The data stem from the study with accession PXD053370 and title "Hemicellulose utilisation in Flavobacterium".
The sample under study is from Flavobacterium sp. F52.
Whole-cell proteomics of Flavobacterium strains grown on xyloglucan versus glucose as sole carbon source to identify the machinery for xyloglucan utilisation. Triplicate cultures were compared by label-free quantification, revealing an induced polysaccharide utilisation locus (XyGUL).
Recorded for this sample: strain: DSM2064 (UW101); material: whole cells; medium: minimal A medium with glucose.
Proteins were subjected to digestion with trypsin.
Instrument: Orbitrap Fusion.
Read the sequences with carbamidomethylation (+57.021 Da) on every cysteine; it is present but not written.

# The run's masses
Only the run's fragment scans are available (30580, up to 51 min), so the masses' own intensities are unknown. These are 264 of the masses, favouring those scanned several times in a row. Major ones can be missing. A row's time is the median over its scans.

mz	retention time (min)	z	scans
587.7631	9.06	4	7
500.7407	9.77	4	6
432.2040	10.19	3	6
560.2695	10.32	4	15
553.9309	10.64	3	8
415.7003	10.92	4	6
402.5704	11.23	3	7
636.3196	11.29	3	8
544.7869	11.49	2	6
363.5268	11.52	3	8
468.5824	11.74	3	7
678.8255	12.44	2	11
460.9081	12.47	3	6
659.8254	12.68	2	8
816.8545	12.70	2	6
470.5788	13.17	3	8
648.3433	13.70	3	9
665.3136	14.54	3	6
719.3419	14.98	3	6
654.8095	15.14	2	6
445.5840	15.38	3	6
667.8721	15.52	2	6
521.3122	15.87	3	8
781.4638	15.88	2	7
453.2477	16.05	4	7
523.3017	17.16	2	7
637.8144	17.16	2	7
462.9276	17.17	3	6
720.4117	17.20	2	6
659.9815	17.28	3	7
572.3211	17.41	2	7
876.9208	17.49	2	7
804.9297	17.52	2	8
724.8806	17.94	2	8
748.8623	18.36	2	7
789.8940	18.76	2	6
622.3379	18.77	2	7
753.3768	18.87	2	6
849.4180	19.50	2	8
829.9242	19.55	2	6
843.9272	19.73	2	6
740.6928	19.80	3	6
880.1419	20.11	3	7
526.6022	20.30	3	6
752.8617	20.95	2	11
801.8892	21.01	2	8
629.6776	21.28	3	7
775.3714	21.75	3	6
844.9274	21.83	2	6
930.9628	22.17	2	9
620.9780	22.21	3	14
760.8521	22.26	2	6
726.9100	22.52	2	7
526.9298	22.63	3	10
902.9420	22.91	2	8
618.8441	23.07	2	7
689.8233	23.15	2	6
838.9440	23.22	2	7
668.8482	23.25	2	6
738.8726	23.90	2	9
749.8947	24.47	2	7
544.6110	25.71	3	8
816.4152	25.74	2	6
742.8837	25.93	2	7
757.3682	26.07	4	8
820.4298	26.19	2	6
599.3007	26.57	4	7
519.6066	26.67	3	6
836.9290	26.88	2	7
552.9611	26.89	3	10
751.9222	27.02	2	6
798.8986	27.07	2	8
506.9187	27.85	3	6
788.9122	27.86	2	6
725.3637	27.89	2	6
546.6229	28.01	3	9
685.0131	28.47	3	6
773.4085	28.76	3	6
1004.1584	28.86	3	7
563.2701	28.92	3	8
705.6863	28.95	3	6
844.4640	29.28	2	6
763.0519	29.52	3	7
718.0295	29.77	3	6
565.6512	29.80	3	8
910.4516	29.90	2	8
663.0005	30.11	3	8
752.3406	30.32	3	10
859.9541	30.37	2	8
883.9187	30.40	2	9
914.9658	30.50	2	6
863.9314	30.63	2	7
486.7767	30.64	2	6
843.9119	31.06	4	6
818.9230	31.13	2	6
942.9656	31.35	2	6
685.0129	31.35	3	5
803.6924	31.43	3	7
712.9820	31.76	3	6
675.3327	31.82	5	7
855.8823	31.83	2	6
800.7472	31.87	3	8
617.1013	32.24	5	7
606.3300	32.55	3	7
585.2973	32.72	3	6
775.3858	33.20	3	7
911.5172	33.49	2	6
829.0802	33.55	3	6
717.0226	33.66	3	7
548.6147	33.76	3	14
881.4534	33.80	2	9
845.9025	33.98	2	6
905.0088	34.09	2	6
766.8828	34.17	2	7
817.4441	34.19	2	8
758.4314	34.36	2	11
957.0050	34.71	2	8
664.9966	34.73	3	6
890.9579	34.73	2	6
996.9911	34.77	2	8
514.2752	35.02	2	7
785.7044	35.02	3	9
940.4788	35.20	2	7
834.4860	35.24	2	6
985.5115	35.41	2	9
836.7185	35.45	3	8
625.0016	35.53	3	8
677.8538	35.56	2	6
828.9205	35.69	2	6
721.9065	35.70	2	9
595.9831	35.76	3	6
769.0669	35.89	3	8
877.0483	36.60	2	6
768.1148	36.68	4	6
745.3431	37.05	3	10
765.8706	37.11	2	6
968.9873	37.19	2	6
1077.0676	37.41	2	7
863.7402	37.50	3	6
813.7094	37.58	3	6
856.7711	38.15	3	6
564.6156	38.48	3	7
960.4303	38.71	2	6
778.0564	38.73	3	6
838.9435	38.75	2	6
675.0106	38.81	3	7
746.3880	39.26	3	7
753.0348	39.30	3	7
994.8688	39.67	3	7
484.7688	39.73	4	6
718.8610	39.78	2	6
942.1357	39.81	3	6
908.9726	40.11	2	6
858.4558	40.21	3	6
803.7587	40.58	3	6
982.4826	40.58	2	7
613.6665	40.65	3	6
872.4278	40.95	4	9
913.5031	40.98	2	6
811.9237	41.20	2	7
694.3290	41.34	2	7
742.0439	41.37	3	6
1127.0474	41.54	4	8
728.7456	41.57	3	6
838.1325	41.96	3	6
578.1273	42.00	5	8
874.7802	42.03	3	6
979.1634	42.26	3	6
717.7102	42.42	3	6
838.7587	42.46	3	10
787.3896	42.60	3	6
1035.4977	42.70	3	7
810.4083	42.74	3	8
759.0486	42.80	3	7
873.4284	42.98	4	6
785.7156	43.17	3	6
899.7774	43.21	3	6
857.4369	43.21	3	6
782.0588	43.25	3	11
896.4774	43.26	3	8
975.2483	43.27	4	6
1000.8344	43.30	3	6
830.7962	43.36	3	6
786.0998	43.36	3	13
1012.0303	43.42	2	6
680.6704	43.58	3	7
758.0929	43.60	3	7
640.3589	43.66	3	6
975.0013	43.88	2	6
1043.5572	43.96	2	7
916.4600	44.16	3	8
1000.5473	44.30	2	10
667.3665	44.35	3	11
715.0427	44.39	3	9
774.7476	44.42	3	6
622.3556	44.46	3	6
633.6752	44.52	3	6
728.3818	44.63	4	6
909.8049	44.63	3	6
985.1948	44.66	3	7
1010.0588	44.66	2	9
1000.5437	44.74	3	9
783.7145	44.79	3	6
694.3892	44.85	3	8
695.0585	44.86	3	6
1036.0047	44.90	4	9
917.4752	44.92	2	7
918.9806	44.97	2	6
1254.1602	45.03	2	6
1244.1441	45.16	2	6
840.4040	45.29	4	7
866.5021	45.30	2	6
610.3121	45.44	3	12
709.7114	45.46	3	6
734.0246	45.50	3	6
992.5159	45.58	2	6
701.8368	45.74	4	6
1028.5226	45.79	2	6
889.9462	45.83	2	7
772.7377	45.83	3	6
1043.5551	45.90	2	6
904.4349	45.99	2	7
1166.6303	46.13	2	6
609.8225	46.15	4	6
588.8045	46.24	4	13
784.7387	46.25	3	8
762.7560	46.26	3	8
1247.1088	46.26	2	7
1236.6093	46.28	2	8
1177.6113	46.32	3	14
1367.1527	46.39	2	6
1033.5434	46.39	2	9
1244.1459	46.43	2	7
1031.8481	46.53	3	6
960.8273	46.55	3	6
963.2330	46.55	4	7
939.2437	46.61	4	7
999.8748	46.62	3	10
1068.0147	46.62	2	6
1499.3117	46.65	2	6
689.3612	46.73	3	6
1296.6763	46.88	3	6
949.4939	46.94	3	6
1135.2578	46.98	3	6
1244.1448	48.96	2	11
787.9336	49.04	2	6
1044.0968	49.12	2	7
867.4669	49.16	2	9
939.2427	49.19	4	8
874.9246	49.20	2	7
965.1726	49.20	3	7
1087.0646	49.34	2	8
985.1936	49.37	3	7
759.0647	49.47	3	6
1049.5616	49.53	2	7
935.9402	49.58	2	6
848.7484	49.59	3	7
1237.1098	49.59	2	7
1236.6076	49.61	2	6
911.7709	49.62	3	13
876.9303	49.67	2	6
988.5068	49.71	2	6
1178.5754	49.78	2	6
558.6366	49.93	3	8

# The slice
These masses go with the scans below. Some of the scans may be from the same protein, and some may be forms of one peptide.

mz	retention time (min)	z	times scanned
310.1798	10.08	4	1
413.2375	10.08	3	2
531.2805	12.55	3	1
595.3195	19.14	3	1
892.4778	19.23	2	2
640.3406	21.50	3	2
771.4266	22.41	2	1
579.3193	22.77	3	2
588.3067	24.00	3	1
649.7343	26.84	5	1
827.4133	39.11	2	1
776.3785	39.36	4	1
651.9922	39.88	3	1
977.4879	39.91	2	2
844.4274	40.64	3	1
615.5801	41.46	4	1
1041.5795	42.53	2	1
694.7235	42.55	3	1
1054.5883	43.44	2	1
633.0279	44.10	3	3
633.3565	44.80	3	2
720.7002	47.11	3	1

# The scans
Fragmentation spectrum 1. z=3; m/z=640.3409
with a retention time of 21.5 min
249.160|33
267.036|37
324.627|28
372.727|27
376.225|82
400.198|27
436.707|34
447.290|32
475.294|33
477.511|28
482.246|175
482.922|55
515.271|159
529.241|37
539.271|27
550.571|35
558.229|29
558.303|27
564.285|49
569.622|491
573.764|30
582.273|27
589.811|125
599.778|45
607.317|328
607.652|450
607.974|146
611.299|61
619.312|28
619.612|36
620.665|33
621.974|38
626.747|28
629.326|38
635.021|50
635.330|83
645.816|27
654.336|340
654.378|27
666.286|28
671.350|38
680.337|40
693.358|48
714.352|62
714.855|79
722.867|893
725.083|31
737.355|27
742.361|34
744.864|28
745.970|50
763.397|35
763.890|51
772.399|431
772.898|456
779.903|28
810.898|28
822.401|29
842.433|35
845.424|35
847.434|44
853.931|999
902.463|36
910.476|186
Peptide: VLYVHESIREEFNKR
Probability correct: 99%
Could also be: none in contention
Annotation: y13(2+) (853.931), y11(2+) (722.867), y13(3+) (569.622), y12(2+) 13C (772.898), y14(3+) 13C (607.652), y12(2+) (772.399), y10(2+) (654.336), y14(3+) (607.317), y14(2+) (910.476), y12(3+) (515.271), y9(2+) (589.811), b3 (376.225), y11-NH3(2+) 13C (714.855), y11-NH3(2+) (714.352), y12-NH3(2+) (763.890), y5 (693.358), internal YVHE (529.241), y12-H2O(2+) (763.397), y13-NH3(2+) (845.424), b4 (475.294), y6 (822.401), y10-NH3(2+) (645.816), internal YVH (400.198)

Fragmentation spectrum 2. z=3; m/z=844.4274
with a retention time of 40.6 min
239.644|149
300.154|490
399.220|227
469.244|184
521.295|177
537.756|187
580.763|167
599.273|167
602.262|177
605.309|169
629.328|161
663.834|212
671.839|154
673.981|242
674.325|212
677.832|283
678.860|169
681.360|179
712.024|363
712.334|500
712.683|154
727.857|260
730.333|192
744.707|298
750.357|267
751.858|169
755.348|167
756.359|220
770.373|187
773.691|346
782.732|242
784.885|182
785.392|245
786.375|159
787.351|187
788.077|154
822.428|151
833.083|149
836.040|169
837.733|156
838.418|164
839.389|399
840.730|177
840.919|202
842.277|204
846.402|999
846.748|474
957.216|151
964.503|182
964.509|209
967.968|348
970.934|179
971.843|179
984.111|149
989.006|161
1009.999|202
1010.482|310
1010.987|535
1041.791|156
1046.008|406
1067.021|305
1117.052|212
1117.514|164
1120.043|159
Peptide: GELVISHDIPDENSLKIDDFFK
Probability correct: 90%
Could also be: none in contention
Annotation: y17(2+) 13C (1010.987), b3 (300.154), b19(2+) (1046.008), y17(2+) (1010.482), y18(2+) (1067.021), y19(3+) (744.707), b4 (399.220), b9 (964.509), y14(2+) (840.919), y10-NH3(2+) (605.309), precursor-H2O(3+) (838.418)

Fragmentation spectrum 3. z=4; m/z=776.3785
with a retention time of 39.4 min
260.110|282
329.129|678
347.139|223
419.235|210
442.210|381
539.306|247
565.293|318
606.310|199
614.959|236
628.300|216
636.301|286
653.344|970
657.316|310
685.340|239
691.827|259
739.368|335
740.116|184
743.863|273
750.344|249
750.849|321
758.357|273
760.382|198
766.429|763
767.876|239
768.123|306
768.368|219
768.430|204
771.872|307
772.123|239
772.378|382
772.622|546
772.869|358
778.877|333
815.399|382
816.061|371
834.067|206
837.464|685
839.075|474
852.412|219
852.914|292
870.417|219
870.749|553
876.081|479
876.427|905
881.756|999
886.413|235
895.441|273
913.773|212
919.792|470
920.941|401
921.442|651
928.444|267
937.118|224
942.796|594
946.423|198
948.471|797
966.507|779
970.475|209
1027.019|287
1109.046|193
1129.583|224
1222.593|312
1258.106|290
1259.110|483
Peptide: MQSIQANNYLVHFNQNAYEALNNHLR
Probability correct: 99%
Could also be: none in contention
Annotation: y22(3+) (881.756), y5 (653.344), y24(3+) (948.471), y8 (966.507), y6 (766.429), y7 (837.464), b3-H2O (329.129), y15(2+) 13C (921.442), y21(3+) (839.075), y15(2+) (920.941), precursor-NH3(4+) 13C (772.378), y20(3+) (815.399), b4-H2O (442.210), y18(3+) (739.368), y13(2+) (778.877), y9(2+) (565.293), y20(2+) (1222.593), precursor-H2O(4+) (771.872), y14(2+) 13C (852.914), y21(2+) (1258.106), y17(2+) (1027.019), b12-NH3(2+) (691.827), y4 (539.306), precursor-NH3(4+) (772.123), b15-NH3(2+) (886.413), y9 (1129.583), b3 (347.139), y14(2+) (852.412), y7(2+) (419.235), y16(2+) (970.475)

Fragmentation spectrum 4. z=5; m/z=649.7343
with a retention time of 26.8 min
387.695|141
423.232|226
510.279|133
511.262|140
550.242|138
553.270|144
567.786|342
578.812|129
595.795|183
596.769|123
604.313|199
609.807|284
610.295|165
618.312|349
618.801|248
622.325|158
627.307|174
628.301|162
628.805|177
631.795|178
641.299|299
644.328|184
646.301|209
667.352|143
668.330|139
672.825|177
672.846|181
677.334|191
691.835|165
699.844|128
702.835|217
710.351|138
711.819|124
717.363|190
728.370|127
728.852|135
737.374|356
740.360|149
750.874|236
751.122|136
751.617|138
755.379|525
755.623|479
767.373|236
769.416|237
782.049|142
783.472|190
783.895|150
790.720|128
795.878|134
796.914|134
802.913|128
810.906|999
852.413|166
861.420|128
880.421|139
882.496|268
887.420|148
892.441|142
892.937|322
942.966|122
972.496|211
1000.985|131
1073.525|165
Peptide: ILPGHQEKPVFNTYFETSHHLTAEHLAK
Probability correct: 90%
Could also be: none in contention
Annotation: y14(2+) (810.906), y13(2+) (737.374), y8 (882.496), y7 (769.416), internal HLTA (423.232), internal PGHQEK (677.334), y12(2+) (672.846), y18(2+) (1073.525), y11(2+) (622.325), y15(2+) (892.441), y13-NH3(2+) (728.852), y9(2+) (510.279), y10(2+) (578.812), y13-H2O(2+) (728.370), y16(2+) (942.966)

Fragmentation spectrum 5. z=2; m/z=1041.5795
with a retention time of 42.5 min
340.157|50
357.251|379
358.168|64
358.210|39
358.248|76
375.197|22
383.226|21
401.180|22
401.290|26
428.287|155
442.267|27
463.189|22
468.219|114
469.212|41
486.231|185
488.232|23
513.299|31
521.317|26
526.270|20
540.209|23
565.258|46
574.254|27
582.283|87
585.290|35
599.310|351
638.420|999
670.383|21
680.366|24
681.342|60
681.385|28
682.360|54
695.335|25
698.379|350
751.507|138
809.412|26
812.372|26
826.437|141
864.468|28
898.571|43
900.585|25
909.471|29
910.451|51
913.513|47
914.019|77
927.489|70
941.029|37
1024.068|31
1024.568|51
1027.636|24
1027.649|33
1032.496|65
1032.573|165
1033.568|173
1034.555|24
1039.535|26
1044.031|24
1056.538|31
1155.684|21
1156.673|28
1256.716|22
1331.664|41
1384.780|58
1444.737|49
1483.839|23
Peptide: NAATQIVQTEQFLPLAPLK
Probability correct: 99%
Could also be: none in contention
Annotation: y6 (638.420), y3 (357.251), b6 (599.310), b7 (698.379), b5 (486.231), precursor-H2O(2+) (1032.573), y4 (428.287), b8 (826.437), y7 (751.507), b5-H2O (468.219), b6-NH3 (582.283), y16(2+) 13C (914.019), b9 (927.489), b4 (358.168), y12 (1384.780), b9-NH3 (910.451), b4-H2O (340.157), b13 (1444.737), y16(2+) (913.513), y8 (898.571), b5-NH3 (469.212), b12 (1331.664), internal FLP (358.210), b10 (1056.538), b9-H2O (909.471), internal TQIV (442.267), b8-NH3 (809.412), b7-H2O (680.366), y13 (1483.839), y11 (1256.716), y10 (1155.684), a7 (670.383)

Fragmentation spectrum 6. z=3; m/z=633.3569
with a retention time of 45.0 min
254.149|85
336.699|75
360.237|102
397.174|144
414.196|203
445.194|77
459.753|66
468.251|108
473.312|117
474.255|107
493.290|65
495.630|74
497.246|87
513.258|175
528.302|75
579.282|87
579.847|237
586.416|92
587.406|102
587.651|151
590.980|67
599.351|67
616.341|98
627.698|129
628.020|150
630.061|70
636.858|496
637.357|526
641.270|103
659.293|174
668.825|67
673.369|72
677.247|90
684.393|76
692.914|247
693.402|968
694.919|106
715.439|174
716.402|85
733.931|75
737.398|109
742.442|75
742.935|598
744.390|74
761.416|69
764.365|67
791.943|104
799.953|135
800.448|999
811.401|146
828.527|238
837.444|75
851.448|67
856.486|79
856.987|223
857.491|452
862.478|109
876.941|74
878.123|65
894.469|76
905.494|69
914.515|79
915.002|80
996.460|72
Peptide: ANIDVLDTN[+0.9840]LLELLGKR
Probability correct: 90%
Could also be: none in contention
Annotation: y14(2+) (800.448), y12(2+) (693.402), y13(2+) (742.935), y11(2+) 13C (637.357), y11(2+) (636.858), y15(2+) 13C (857.491), y7 (828.527), y15(2+) (856.987), b4 (414.196), b5 (513.258), y6 (715.439), b4-NH3 (397.174), y4 (473.312), b16(2+) (862.478), y14-NH3(2+) (791.943), y3 (360.237), internal LDTN[+0.9840] (445.194), y12-H2O(2+) (684.393), y13-H2O(2+) (733.931), y16-NH3(2+) (905.494)

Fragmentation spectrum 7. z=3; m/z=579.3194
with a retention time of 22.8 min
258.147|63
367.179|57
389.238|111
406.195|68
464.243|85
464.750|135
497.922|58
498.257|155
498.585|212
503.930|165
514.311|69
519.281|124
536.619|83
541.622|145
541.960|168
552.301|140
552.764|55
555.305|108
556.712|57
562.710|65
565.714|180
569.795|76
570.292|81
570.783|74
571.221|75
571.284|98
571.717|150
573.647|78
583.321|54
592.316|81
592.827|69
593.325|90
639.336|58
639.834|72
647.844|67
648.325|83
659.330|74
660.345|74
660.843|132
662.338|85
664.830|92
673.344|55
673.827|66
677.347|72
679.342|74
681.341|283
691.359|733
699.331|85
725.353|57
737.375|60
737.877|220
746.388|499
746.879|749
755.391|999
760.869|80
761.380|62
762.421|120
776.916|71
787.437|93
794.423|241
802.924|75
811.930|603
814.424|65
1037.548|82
Peptide: LLQSEKDKIEYLEK
Probability correct: 99%
Could also be: none in contention
Annotation: y12(2+) (755.391), y12-NH3(2+) (746.879), y11(2+) (691.359), y13(2+) (811.930), y12-H2O(2+) (746.388), y5 (681.341), y6 (794.423), y13(3+) 13C (541.960), y12(3+) (503.930), y13(3+) (541.622), y4 (552.301), y8(2+) (519.281), y3 (389.238), b10(2+) 13C (593.325), y8 (1037.548), precursor-NH3(3+) (573.647), y13-H2O(2+) (802.924), y10-NH3(2+) 13C (639.834), b10(2+) (592.827), internal IEY (406.195), y10(2+) (647.844), b7 (814.424), y2-H2O (258.147), y10-NH3(2+) (639.336), y9(2+) (583.321)

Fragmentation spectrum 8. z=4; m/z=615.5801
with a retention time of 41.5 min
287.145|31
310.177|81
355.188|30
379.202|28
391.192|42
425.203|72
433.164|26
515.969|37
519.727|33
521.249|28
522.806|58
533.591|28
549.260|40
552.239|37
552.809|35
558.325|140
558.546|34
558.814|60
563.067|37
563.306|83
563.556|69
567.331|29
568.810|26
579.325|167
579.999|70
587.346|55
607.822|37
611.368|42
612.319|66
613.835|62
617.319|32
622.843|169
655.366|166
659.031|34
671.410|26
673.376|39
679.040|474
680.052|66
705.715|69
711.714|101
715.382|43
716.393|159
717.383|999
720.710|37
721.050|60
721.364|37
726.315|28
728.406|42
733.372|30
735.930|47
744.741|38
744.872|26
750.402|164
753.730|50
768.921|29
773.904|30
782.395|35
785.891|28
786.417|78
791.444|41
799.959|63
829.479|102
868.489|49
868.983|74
Peptide: unidentified

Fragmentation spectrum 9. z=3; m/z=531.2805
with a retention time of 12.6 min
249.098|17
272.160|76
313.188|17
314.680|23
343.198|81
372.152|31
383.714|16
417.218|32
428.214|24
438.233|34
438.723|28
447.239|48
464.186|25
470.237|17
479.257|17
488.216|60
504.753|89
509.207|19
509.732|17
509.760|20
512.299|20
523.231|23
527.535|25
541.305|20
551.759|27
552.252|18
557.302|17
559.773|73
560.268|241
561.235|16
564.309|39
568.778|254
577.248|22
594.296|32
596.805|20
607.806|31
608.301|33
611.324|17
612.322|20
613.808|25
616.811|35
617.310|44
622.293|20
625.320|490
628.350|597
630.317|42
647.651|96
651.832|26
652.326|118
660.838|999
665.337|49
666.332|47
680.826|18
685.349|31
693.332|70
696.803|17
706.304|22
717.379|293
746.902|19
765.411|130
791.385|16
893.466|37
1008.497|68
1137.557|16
Peptide: SAIALQDQHPNKNR
Probability correct: 99%
Could also be: none in contention
Annotation: y11(2+) (660.838), y5 (628.350), y10(2+) (625.320), y12(2+) (717.379), y9(2+) (568.778), y9-NH3(2+) (560.268), y6 (765.411), y11-NH3(2+) (652.326), y8(2+) (504.753), b4 (343.198), b3 (272.160), y9-H2O(2+) (559.773), y8 (1008.497), y7(2+) (447.239), y10-NH3(2+) 13C (617.310), y7 (893.466), y10-NH3(2+) (616.811), internal QDQ (372.152), y7-NH3(2+) (438.723), y11-H2O(2+) (651.832), internal ALQD (428.214), y5(2+) (314.680), internal QDQH (509.207), y5-NH3 (611.324), internal ALQ (313.188)

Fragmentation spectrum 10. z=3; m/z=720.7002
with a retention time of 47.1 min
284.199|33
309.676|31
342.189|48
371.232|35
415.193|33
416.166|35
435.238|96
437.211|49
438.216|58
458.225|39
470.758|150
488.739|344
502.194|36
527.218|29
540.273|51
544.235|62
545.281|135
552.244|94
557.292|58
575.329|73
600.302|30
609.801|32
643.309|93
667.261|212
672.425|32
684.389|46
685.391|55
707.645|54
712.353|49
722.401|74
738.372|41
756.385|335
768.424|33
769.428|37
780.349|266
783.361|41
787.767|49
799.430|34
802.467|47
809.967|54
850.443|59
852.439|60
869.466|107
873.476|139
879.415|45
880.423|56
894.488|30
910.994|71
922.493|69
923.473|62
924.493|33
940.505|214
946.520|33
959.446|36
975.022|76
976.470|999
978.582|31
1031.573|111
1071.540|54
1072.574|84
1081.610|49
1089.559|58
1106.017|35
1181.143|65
Peptide: TANQEVLLAMLPVLDDFDR
Probability correct: 99%
Could also be: none in contention
Annotation: y8 (976.470), y8(2+) (488.739), b7 (756.385), y6 (780.349), b9 (940.505), y5 (667.261), y9(2+) (545.281), b8 (869.466), y4 (552.244), b6 (643.309), b9-H2O (922.493), b5 (544.235), b9-NH3 (923.473), b8-NH3 (852.439), y9 (1089.559), b10 (1071.540), y3 (437.211), y7 (879.415), b7-H2O (738.372), y8-NH3 (959.446), b4 (415.193), b5-NH3 (527.218)

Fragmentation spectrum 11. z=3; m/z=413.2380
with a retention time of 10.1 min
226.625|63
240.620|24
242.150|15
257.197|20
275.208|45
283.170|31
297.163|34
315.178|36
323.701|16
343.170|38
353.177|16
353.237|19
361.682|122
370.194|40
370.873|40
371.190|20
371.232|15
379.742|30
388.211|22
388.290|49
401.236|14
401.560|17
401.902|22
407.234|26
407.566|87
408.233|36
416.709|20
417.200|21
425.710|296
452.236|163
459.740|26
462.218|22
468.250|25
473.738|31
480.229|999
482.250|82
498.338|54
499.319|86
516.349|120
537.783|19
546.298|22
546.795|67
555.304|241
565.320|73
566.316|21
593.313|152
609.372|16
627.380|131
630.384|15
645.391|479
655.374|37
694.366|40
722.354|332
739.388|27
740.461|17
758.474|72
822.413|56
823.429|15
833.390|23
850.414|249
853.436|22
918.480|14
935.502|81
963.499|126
Peptide: GREHIEQLKK
Probability correct: 99%
Could also be: none in contention
Annotation: b4 (480.229), y5 (645.391), b6 (722.354), b7(2+) (425.710), b7 (850.414), a4 (452.236), b5 (593.313), y5-H2O (627.380), b8 (963.499), b6(2+) (361.682), y4 (516.349), precursor-NH3(3+) (407.566), y4-NH3 (499.319), b8(2+) (482.250), a8 (935.502), a5 (565.320), y6 (758.474), y4-H2O (498.338), y3 (388.290), y2 (275.208), b3 (343.170), a3 (315.178), b5(2+) (297.163), b8-NH3(2+) (473.738), y6(2+) (379.742), precursor-H2O(3+) (407.234), b4(2+) (240.620), b7-NH3 (833.390), b4-H2O (462.218), b9(2+) (546.298), b7-NH3(2+) (417.200), y2-H2O (257.197), b7-H2O(2+) (416.709), internal IEQ (371.190), b9-NH3(2+) (537.783), y6-H2O (740.461), internal QL (242.150), y6-NH3(2+) (371.232)

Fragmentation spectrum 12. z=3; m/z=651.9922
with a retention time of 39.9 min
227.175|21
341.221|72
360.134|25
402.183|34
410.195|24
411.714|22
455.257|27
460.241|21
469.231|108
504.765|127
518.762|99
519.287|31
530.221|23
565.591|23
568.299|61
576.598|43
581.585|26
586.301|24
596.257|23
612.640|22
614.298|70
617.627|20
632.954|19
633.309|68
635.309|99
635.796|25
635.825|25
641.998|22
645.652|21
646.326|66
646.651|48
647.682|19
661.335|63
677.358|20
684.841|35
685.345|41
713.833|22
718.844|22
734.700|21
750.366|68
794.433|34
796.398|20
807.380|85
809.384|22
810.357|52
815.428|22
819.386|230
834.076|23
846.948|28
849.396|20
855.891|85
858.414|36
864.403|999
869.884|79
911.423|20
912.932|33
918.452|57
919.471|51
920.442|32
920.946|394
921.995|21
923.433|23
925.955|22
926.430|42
Peptide: LLNNMVHDVVWDEIEK
Probability correct: 99%
Could also be: none in contention
Annotation: y14(2+) (864.403), y15(2+) (920.946), y6 (819.386), b8(2+) (469.231), b9(2+) (518.762), y10(2+) (635.309), y13(2+) (807.380), y14-NH3(2+) (855.891), b3 (341.221), y15(3+) (614.298), y12(2+) (750.366), y5 (633.309), precursor-NH3(3+) (646.326), b11(2+) (661.335), b10(2+) (568.299), y7 (918.452), y11(2+) 13C (685.345), y11(2+) (684.841), b4 (455.257), internal NNM (360.134), b5 (586.301), y6(2+) (410.195), internal VWDE (530.221), b7(2+) (411.714), b12(2+) (718.844), b2 (227.175)

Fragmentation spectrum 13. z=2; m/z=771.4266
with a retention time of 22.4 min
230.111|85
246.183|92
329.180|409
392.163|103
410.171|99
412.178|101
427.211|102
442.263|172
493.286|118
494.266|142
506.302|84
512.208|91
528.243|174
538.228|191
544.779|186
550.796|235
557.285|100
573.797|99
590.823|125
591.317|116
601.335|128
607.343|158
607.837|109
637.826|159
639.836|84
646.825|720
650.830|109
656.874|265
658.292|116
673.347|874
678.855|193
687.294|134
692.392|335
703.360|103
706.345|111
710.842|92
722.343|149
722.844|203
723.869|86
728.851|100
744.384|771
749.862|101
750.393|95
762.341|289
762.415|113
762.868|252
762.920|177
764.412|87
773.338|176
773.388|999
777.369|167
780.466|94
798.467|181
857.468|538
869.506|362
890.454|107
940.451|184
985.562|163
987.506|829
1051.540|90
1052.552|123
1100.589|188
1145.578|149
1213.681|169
Peptide: SAAVIDKIAPNESVK
Probability correct: 99%
Could also be: none in contention
Annotation: y6 (673.347), y7 (744.384), y8 (857.468), b4 (329.180), b9 (869.506), y13(2+) (692.392), y12(2+) (656.874), y10(2+) (550.796), y10 (1100.589), b8 (798.467), precursor-NH3(2+) (762.920), b5 (442.263), y11 (1213.681), y9 (985.562), y11(2+) (607.343), y9(2+) (493.286), precursor-H2O(2+) (762.415), internal APNE (412.178), b6 (557.285), y2 (246.183), b3 (230.111), b13-H2O(2+) (639.836)
Probably co-isolated: SYFGTPIEESREK [z=2] - y6 (777.369), y7 (890.454), y8 (987.506), y10 (1145.578)

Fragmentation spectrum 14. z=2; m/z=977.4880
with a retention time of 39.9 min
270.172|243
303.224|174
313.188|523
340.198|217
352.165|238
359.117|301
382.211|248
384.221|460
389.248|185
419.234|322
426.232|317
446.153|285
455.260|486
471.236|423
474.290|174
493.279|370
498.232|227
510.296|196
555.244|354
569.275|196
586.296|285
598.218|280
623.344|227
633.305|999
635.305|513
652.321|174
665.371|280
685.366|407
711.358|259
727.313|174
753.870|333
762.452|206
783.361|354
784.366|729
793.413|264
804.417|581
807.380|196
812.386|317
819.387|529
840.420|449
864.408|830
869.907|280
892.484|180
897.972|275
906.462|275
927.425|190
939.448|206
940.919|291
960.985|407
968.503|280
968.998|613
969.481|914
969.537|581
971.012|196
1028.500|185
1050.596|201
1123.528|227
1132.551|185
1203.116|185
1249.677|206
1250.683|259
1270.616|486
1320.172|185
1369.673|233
Same neutral mass as scan 12, in a different charge state and at about the same time. The peaks in common include that scan's b4, b5, y5, y6, y10(2+), y13(2+) and y14(2+).
Peptide: LLNNMVHDVVWDEIEK
Probability correct: 99%
Could also be: none in contention
Annotation: y5 (633.305), y14(2+) (864.408), precursor-H2O(2+) 13C (968.998), b7-H2O (804.417), y6 (819.387), y10(2+) (635.305), b4 (455.260), b6 (685.366), b13(2+) (783.361), b5 (586.296), precursor-H2O(2+) (968.503), b5-NH3 (569.275), y13(2+) (807.380), y9 (1132.551), b11-H2O(2+) (652.321)

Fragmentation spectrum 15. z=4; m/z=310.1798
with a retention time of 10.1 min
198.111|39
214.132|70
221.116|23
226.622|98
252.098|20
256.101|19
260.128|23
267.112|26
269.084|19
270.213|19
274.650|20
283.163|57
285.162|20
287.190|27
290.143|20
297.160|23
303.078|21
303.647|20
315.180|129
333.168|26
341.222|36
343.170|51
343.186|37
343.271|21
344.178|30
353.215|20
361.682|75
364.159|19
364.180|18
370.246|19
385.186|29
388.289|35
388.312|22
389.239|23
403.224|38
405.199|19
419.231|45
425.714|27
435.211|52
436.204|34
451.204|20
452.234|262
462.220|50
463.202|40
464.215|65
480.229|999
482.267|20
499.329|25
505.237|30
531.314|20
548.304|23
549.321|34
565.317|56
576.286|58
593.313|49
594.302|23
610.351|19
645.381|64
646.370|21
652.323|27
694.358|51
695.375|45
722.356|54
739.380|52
Same neutral mass as scan 11, at another charge and at about the same time. Recurring here: scan 11's b4, b5, b5(2+), b6, b6(2+), b7(2+), y3 and y5.
Peptide: GREHIEQLKK
Probability correct: 99%
Could also be: none in contention
Annotation: b4 (480.229), a4 (452.234), a3 (315.180), b6(2+) (361.682), b2 (214.132), y5 (645.381), b5-NH3 (576.286), a5 (565.317), b6 (722.356), b3 (343.170), a6 (694.358), b4-H2O (462.220), b5 (593.313), b4-NH3 (463.202), y3 (388.289), b7(2+) (425.714), y4-NH3 (499.329), b5(2+) (297.160), internal QLK (370.246)

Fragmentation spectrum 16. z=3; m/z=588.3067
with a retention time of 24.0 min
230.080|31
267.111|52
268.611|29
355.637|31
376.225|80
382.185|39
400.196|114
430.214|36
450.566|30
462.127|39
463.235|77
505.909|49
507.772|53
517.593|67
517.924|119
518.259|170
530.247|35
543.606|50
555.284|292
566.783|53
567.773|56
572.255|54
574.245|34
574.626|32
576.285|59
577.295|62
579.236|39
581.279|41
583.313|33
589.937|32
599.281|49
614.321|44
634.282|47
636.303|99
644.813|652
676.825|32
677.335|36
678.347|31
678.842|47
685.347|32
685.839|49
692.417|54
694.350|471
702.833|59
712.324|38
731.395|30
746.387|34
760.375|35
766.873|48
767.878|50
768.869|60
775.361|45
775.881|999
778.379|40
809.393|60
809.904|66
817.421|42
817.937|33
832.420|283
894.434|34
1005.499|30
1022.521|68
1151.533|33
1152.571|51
Compared with scan 1, the neutral mass is about 156.10 Da lighter. Recurring here: scan 1's b3. Moved by the same mass, divided by the ion's charge: scan 1's y10(2+) to 576.285 (y9(2+) here), y11(2+) to 644.813 (y10(2+) here), y12(2+) to 694.350 (y11(2+) here), y12(3+) to 463.235 (y11(3+) here), y13(2+) to 775.881 (y12(2+) here).
Peptide: VLYVHESIREEFNK
Probability correct: 99%
Could also be: none in contention
Annotation: y12(2+) (775.881), y10(2+) (644.813), y11(2+) (694.350), y13(3+) (555.284), y13(2+) (832.420), internal YVH (400.196), y10-NH3(2+) (636.303), b3 (376.225), y11(3+) (463.235), y8 (1022.521), y9(2+) (576.285), y9-NH3(2+) (567.773), y11-NH3(2+) (685.839), y12-H2O(2+) (766.873), b11(2+) 13C (678.842), y11-H2O(2+) (685.347), b11(2+) (678.347), y8-NH3 (1005.499)

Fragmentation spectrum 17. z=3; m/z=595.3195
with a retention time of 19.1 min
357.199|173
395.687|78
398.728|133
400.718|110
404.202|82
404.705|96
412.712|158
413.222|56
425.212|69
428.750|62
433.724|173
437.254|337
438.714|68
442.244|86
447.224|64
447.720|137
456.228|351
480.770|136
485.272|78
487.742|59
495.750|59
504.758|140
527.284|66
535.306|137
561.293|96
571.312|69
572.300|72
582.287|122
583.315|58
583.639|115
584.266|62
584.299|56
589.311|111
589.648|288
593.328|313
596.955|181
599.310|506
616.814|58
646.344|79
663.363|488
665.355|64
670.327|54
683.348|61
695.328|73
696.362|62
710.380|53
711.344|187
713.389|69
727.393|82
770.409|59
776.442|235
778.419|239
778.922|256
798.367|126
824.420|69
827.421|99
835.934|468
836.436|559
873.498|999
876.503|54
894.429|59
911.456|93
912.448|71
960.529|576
Peptide: IDKQNPQSPIQTSLSK
Probability correct: 99%
Could also be: none in contention
Annotation: y8 (873.498), y9 (960.529), y15(2+) 13C (836.436), b5 (599.310), y6 (663.363), y15(2+) (835.934), b8(2+) (456.228), y8(2+) (437.254), y11(2+) (593.328), precursor-NH3(3+) (589.648), y14(2+) 13C (778.922), y14(2+) (778.419), y7 (776.442), b7(2+) (412.712), b9(2+) (504.758), b8-NH3(2+) (447.720), y5 (535.306), y9(2+) (480.770), b5-NH3 (582.287), precursor-H2O(3+) (589.311), y15-NH3(2+) (827.421), b10(2+) (561.293), b8 (911.456), b7-NH3(2+) (404.202), y6-NH3 (646.344), b4 (485.272), b7 (824.420), a5 (571.312), b8-H2O(2+) (447.224), b6 (696.362), b9-H2O(2+) (495.750), b8-NH3 (894.429), b11-NH3(2+) (616.814)

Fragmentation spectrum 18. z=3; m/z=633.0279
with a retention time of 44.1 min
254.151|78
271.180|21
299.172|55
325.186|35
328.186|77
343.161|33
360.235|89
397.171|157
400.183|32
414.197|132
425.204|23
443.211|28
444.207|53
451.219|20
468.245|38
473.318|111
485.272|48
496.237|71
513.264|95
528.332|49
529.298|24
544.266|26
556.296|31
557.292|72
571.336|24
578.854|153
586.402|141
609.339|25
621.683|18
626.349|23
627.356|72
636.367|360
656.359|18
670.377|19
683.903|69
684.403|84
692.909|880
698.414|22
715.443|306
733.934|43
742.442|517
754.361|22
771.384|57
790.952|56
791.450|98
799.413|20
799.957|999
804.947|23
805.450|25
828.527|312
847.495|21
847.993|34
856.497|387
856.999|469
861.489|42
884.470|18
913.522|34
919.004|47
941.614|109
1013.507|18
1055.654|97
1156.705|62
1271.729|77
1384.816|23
Relative to scan 6, the neutral mass is about 0.99 Da lighter. The peaks in common include scan 6's b4, b5, y3, y4, y6 and y7. Moved by the same mass, divided by the ion's charge: scan 6's y11(2+) to 636.367, y12(2+) to 692.909, y13(2+) to 742.442, y14(2+) to 799.957, y15(2+) to 856.497.
Peptide: ANIDVLDTNLLELLGKR
Probability correct: 99%
Could also be: none in contention
Annotation: y14(2+) (799.957), y12(2+) (692.909), y13(2+) (742.442), y15(2+) 13C (856.999), y15(2+) (856.497), y11(2+) (636.367), y7 (828.527), y6 (715.443), b4-NH3 (397.171), y10(2+) (578.854), y5 (586.402), b4 (414.197), y4 (473.318), y8 (941.614), y14-NH3(2+) (791.450), y9 (1055.654), b5 (513.264), y3 (360.235), y12-NH3(2+) (684.403), y11 (1271.729), internal IDV (328.186), precursor-NH3(3+) (627.356), b5-NH3 (496.237), y12-H2O(2+) (683.903), y10 (1156.705), y14-H2O(2+) (790.952), b3 (299.172), internal LDTN (444.207), y9(2+) (528.332), a5 (485.272), y13-NH3(2+) (733.934), y16(2+) (913.522), y15-NH3(2+) (847.993), internal NID (343.161), internal DVLD (443.211), y15(3+) (571.336), b6 (626.349), y12 (1384.816), y6-NH3 (698.414), y15-H2O(2+) (847.495)

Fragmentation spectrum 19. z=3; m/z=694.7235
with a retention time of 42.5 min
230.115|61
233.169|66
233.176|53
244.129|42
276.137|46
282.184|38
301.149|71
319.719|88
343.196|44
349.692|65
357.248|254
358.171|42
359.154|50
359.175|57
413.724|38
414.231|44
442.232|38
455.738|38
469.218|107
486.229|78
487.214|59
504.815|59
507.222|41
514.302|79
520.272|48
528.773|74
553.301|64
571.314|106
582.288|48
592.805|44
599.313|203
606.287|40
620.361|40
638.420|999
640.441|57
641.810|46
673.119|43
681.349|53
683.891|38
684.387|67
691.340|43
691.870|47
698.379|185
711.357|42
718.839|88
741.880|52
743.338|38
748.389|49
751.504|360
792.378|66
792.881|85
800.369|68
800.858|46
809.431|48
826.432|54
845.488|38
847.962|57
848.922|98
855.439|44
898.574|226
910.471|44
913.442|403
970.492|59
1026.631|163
The same neutral mass as scan 5, in a different charge state and at about the same time. Shared peaks include scan 5's b5, b6, b7, b8, y3, y6, y7 and y8.
Peptide: NAATQIVQTEQFLPLAPLK
Probability correct: 99%
Could also be: none in contention
Annotation: y6 (638.420), y7 (751.504), y3 (357.248), y8 (898.574), b6 (599.313), b7 (698.379), y9 (1026.631), a6 (571.314), b5 (486.229), internal ATQ (301.149), internal TQ (230.115), internal QTEQ (487.214), b8 (826.432), b7-NH3 (681.349), internal QTE (359.154), b6-NH3 (582.288), internal TQI (343.196), internal ATQI (414.231), internal AAT (244.129), b4 (358.171), y12-H2O(2+) (683.891)

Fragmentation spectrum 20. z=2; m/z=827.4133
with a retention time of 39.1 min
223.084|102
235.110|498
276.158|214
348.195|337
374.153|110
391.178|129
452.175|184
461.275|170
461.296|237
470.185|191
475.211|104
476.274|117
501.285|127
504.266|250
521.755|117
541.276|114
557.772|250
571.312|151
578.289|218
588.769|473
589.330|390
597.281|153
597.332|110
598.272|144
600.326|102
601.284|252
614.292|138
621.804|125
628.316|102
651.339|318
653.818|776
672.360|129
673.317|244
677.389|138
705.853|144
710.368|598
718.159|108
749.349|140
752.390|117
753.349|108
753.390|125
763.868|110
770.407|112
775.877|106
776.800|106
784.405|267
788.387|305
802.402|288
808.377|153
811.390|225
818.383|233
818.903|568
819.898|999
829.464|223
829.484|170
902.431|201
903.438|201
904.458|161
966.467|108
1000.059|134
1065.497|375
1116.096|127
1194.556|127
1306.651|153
Peptide: SFLLQYNHFLDEK
Probability correct: 99%
Could also be: none in contention
Annotation: y10(2+) (653.818), y11(2+) (710.368), precursor-NH3(2+) (818.903), b2 (235.110), y9-NH3(2+) (588.769), b5 (589.330), y8 (1065.497), b3 (348.195), y5 (651.339), y6 (788.387), y4 (504.266), y2 (276.158), y7 (902.431), y7 13C (903.438), b4 (461.275), y9(2+) (597.281), y10 (1306.651), y3 (391.178), b6 (752.390), y3-NH3 (374.153)

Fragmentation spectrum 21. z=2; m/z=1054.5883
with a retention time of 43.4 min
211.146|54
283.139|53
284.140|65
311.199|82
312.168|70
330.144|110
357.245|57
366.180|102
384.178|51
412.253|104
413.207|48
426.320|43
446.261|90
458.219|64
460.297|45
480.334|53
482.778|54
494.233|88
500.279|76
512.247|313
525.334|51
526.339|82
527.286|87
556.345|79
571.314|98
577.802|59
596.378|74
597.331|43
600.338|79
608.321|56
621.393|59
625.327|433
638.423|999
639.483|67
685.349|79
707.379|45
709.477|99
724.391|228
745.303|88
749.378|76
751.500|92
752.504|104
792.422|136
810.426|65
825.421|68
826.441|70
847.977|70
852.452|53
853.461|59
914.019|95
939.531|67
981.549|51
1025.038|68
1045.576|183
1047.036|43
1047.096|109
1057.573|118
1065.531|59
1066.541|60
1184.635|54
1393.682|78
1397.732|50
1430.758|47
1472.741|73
Peptide: [+26.0157]-NAATQIVQTEQFLPLAPLK
Probability correct: 40%
Could also be: none in contention
Annotation: y6 (638.423), b6 (625.327), b5 (512.247), b7 (724.391), precursor-H2O(2+) (1045.576), b4-H2O (366.180), y7 (751.500), b5-H2O (494.233), internal VQTE (458.219), b10-NH3 13C (1066.541), y6-NH3 (621.393), b10-NH3 (1065.531), y3 (357.245), b3 (283.139), b8 (852.452), b4 (384.178), b7-NH3 (707.379), a6 (597.331)

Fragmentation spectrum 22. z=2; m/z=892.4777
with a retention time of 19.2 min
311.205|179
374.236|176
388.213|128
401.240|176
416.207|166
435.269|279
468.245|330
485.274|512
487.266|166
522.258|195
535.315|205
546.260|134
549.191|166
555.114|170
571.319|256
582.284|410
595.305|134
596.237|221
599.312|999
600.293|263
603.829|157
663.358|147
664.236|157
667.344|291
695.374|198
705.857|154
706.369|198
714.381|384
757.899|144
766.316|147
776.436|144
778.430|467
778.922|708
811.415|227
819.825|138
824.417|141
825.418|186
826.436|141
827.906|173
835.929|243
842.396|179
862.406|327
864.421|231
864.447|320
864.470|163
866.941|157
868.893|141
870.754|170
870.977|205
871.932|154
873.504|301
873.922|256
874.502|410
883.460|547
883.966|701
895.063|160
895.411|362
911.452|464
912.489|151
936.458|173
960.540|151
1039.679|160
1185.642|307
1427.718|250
Same neutral mass as scan 17, in a different charge state and at about the same time. The peaks in common include scan 17's b7, b8, y5, y6, y8, y9, y14(2+) and y15(2+).
Peptide: IDKQNPQSPIQTSLSK
Probability correct: 99%
Could also be: none in contention
Annotation: b5 (599.312), precursor-NH3(2+) (883.966), precursor-H2O(2+) (883.460), b4 (485.274), y14(2+) (778.430), b8 (911.452), b5-NH3 (582.284), y13(2+) (714.381), b4-NH3 (468.245), y11 (1185.642), y8 (873.504), b12-NH3(2+) (667.344), a5 (571.319), y15(2+) (835.929), y5 (535.315), y13-NH3(2+) (705.857), y9 (960.540), y6 (663.358), b7 (824.417)

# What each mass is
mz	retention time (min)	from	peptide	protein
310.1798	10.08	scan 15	GREHIEQLKK	-
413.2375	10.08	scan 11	GREHIEQLKK	-
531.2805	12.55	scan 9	SAIALQDQHPNKNR	Aldehyde dehydrogenase (A0A444W4F7)
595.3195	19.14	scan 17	IDKQNPQSPIQTSLSK	-
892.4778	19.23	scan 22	IDKQNPQSPIQTSLSK	-
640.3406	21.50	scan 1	VLYVHESIREEFNKR	Aldehyde dehydrogenase (A0A444W4F7)
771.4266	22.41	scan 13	SAAVIDKIAPNESVK	-
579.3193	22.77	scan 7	LLQSEKDKIEYLEK	-
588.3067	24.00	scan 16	VLYVHESIREEFNK	Aldehyde dehydrogenase (A0A444W4F7)
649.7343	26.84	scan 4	ILPGHQEKPVFNTYFETSHHLTAEHLAK	-
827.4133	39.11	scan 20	SFLLQYNHFLDEK	-
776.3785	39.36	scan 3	MQSIQANNYLVHFNQNAYEALNNHLR	-
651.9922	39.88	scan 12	LLNNMVHDVVWDEIEK	ppx
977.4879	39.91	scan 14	LLNNMVHDVVWDEIEK	ppx
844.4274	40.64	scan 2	GELVISHDIPDENSLKIDDFFK	-
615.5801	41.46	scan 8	unassigned	-
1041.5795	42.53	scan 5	NAATQIVQTEQFLPLAPLK	-
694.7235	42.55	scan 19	NAATQIVQTEQFLPLAPLK	-
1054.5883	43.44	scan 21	[+26.0157]-NAATQIVQTEQFLPLAPLK (only a guess)	-
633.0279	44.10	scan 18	ANIDVLDTNLLELLGKR	-
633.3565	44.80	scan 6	ANIDVLDTN[+0.9840]LLELLGKR	-
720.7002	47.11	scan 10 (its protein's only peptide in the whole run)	TANQEVLLAMLPVLDDFDR	grpE (rests on one peptide)

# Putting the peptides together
- Scans 1, 9 and 16: 3 peptides of Aldehyde dehydrogenase (NU08_0214, A0A444W4F7, Flavobacterium anhuiense). These scans cover residues 252-265 and 310-324 of its 526 residues.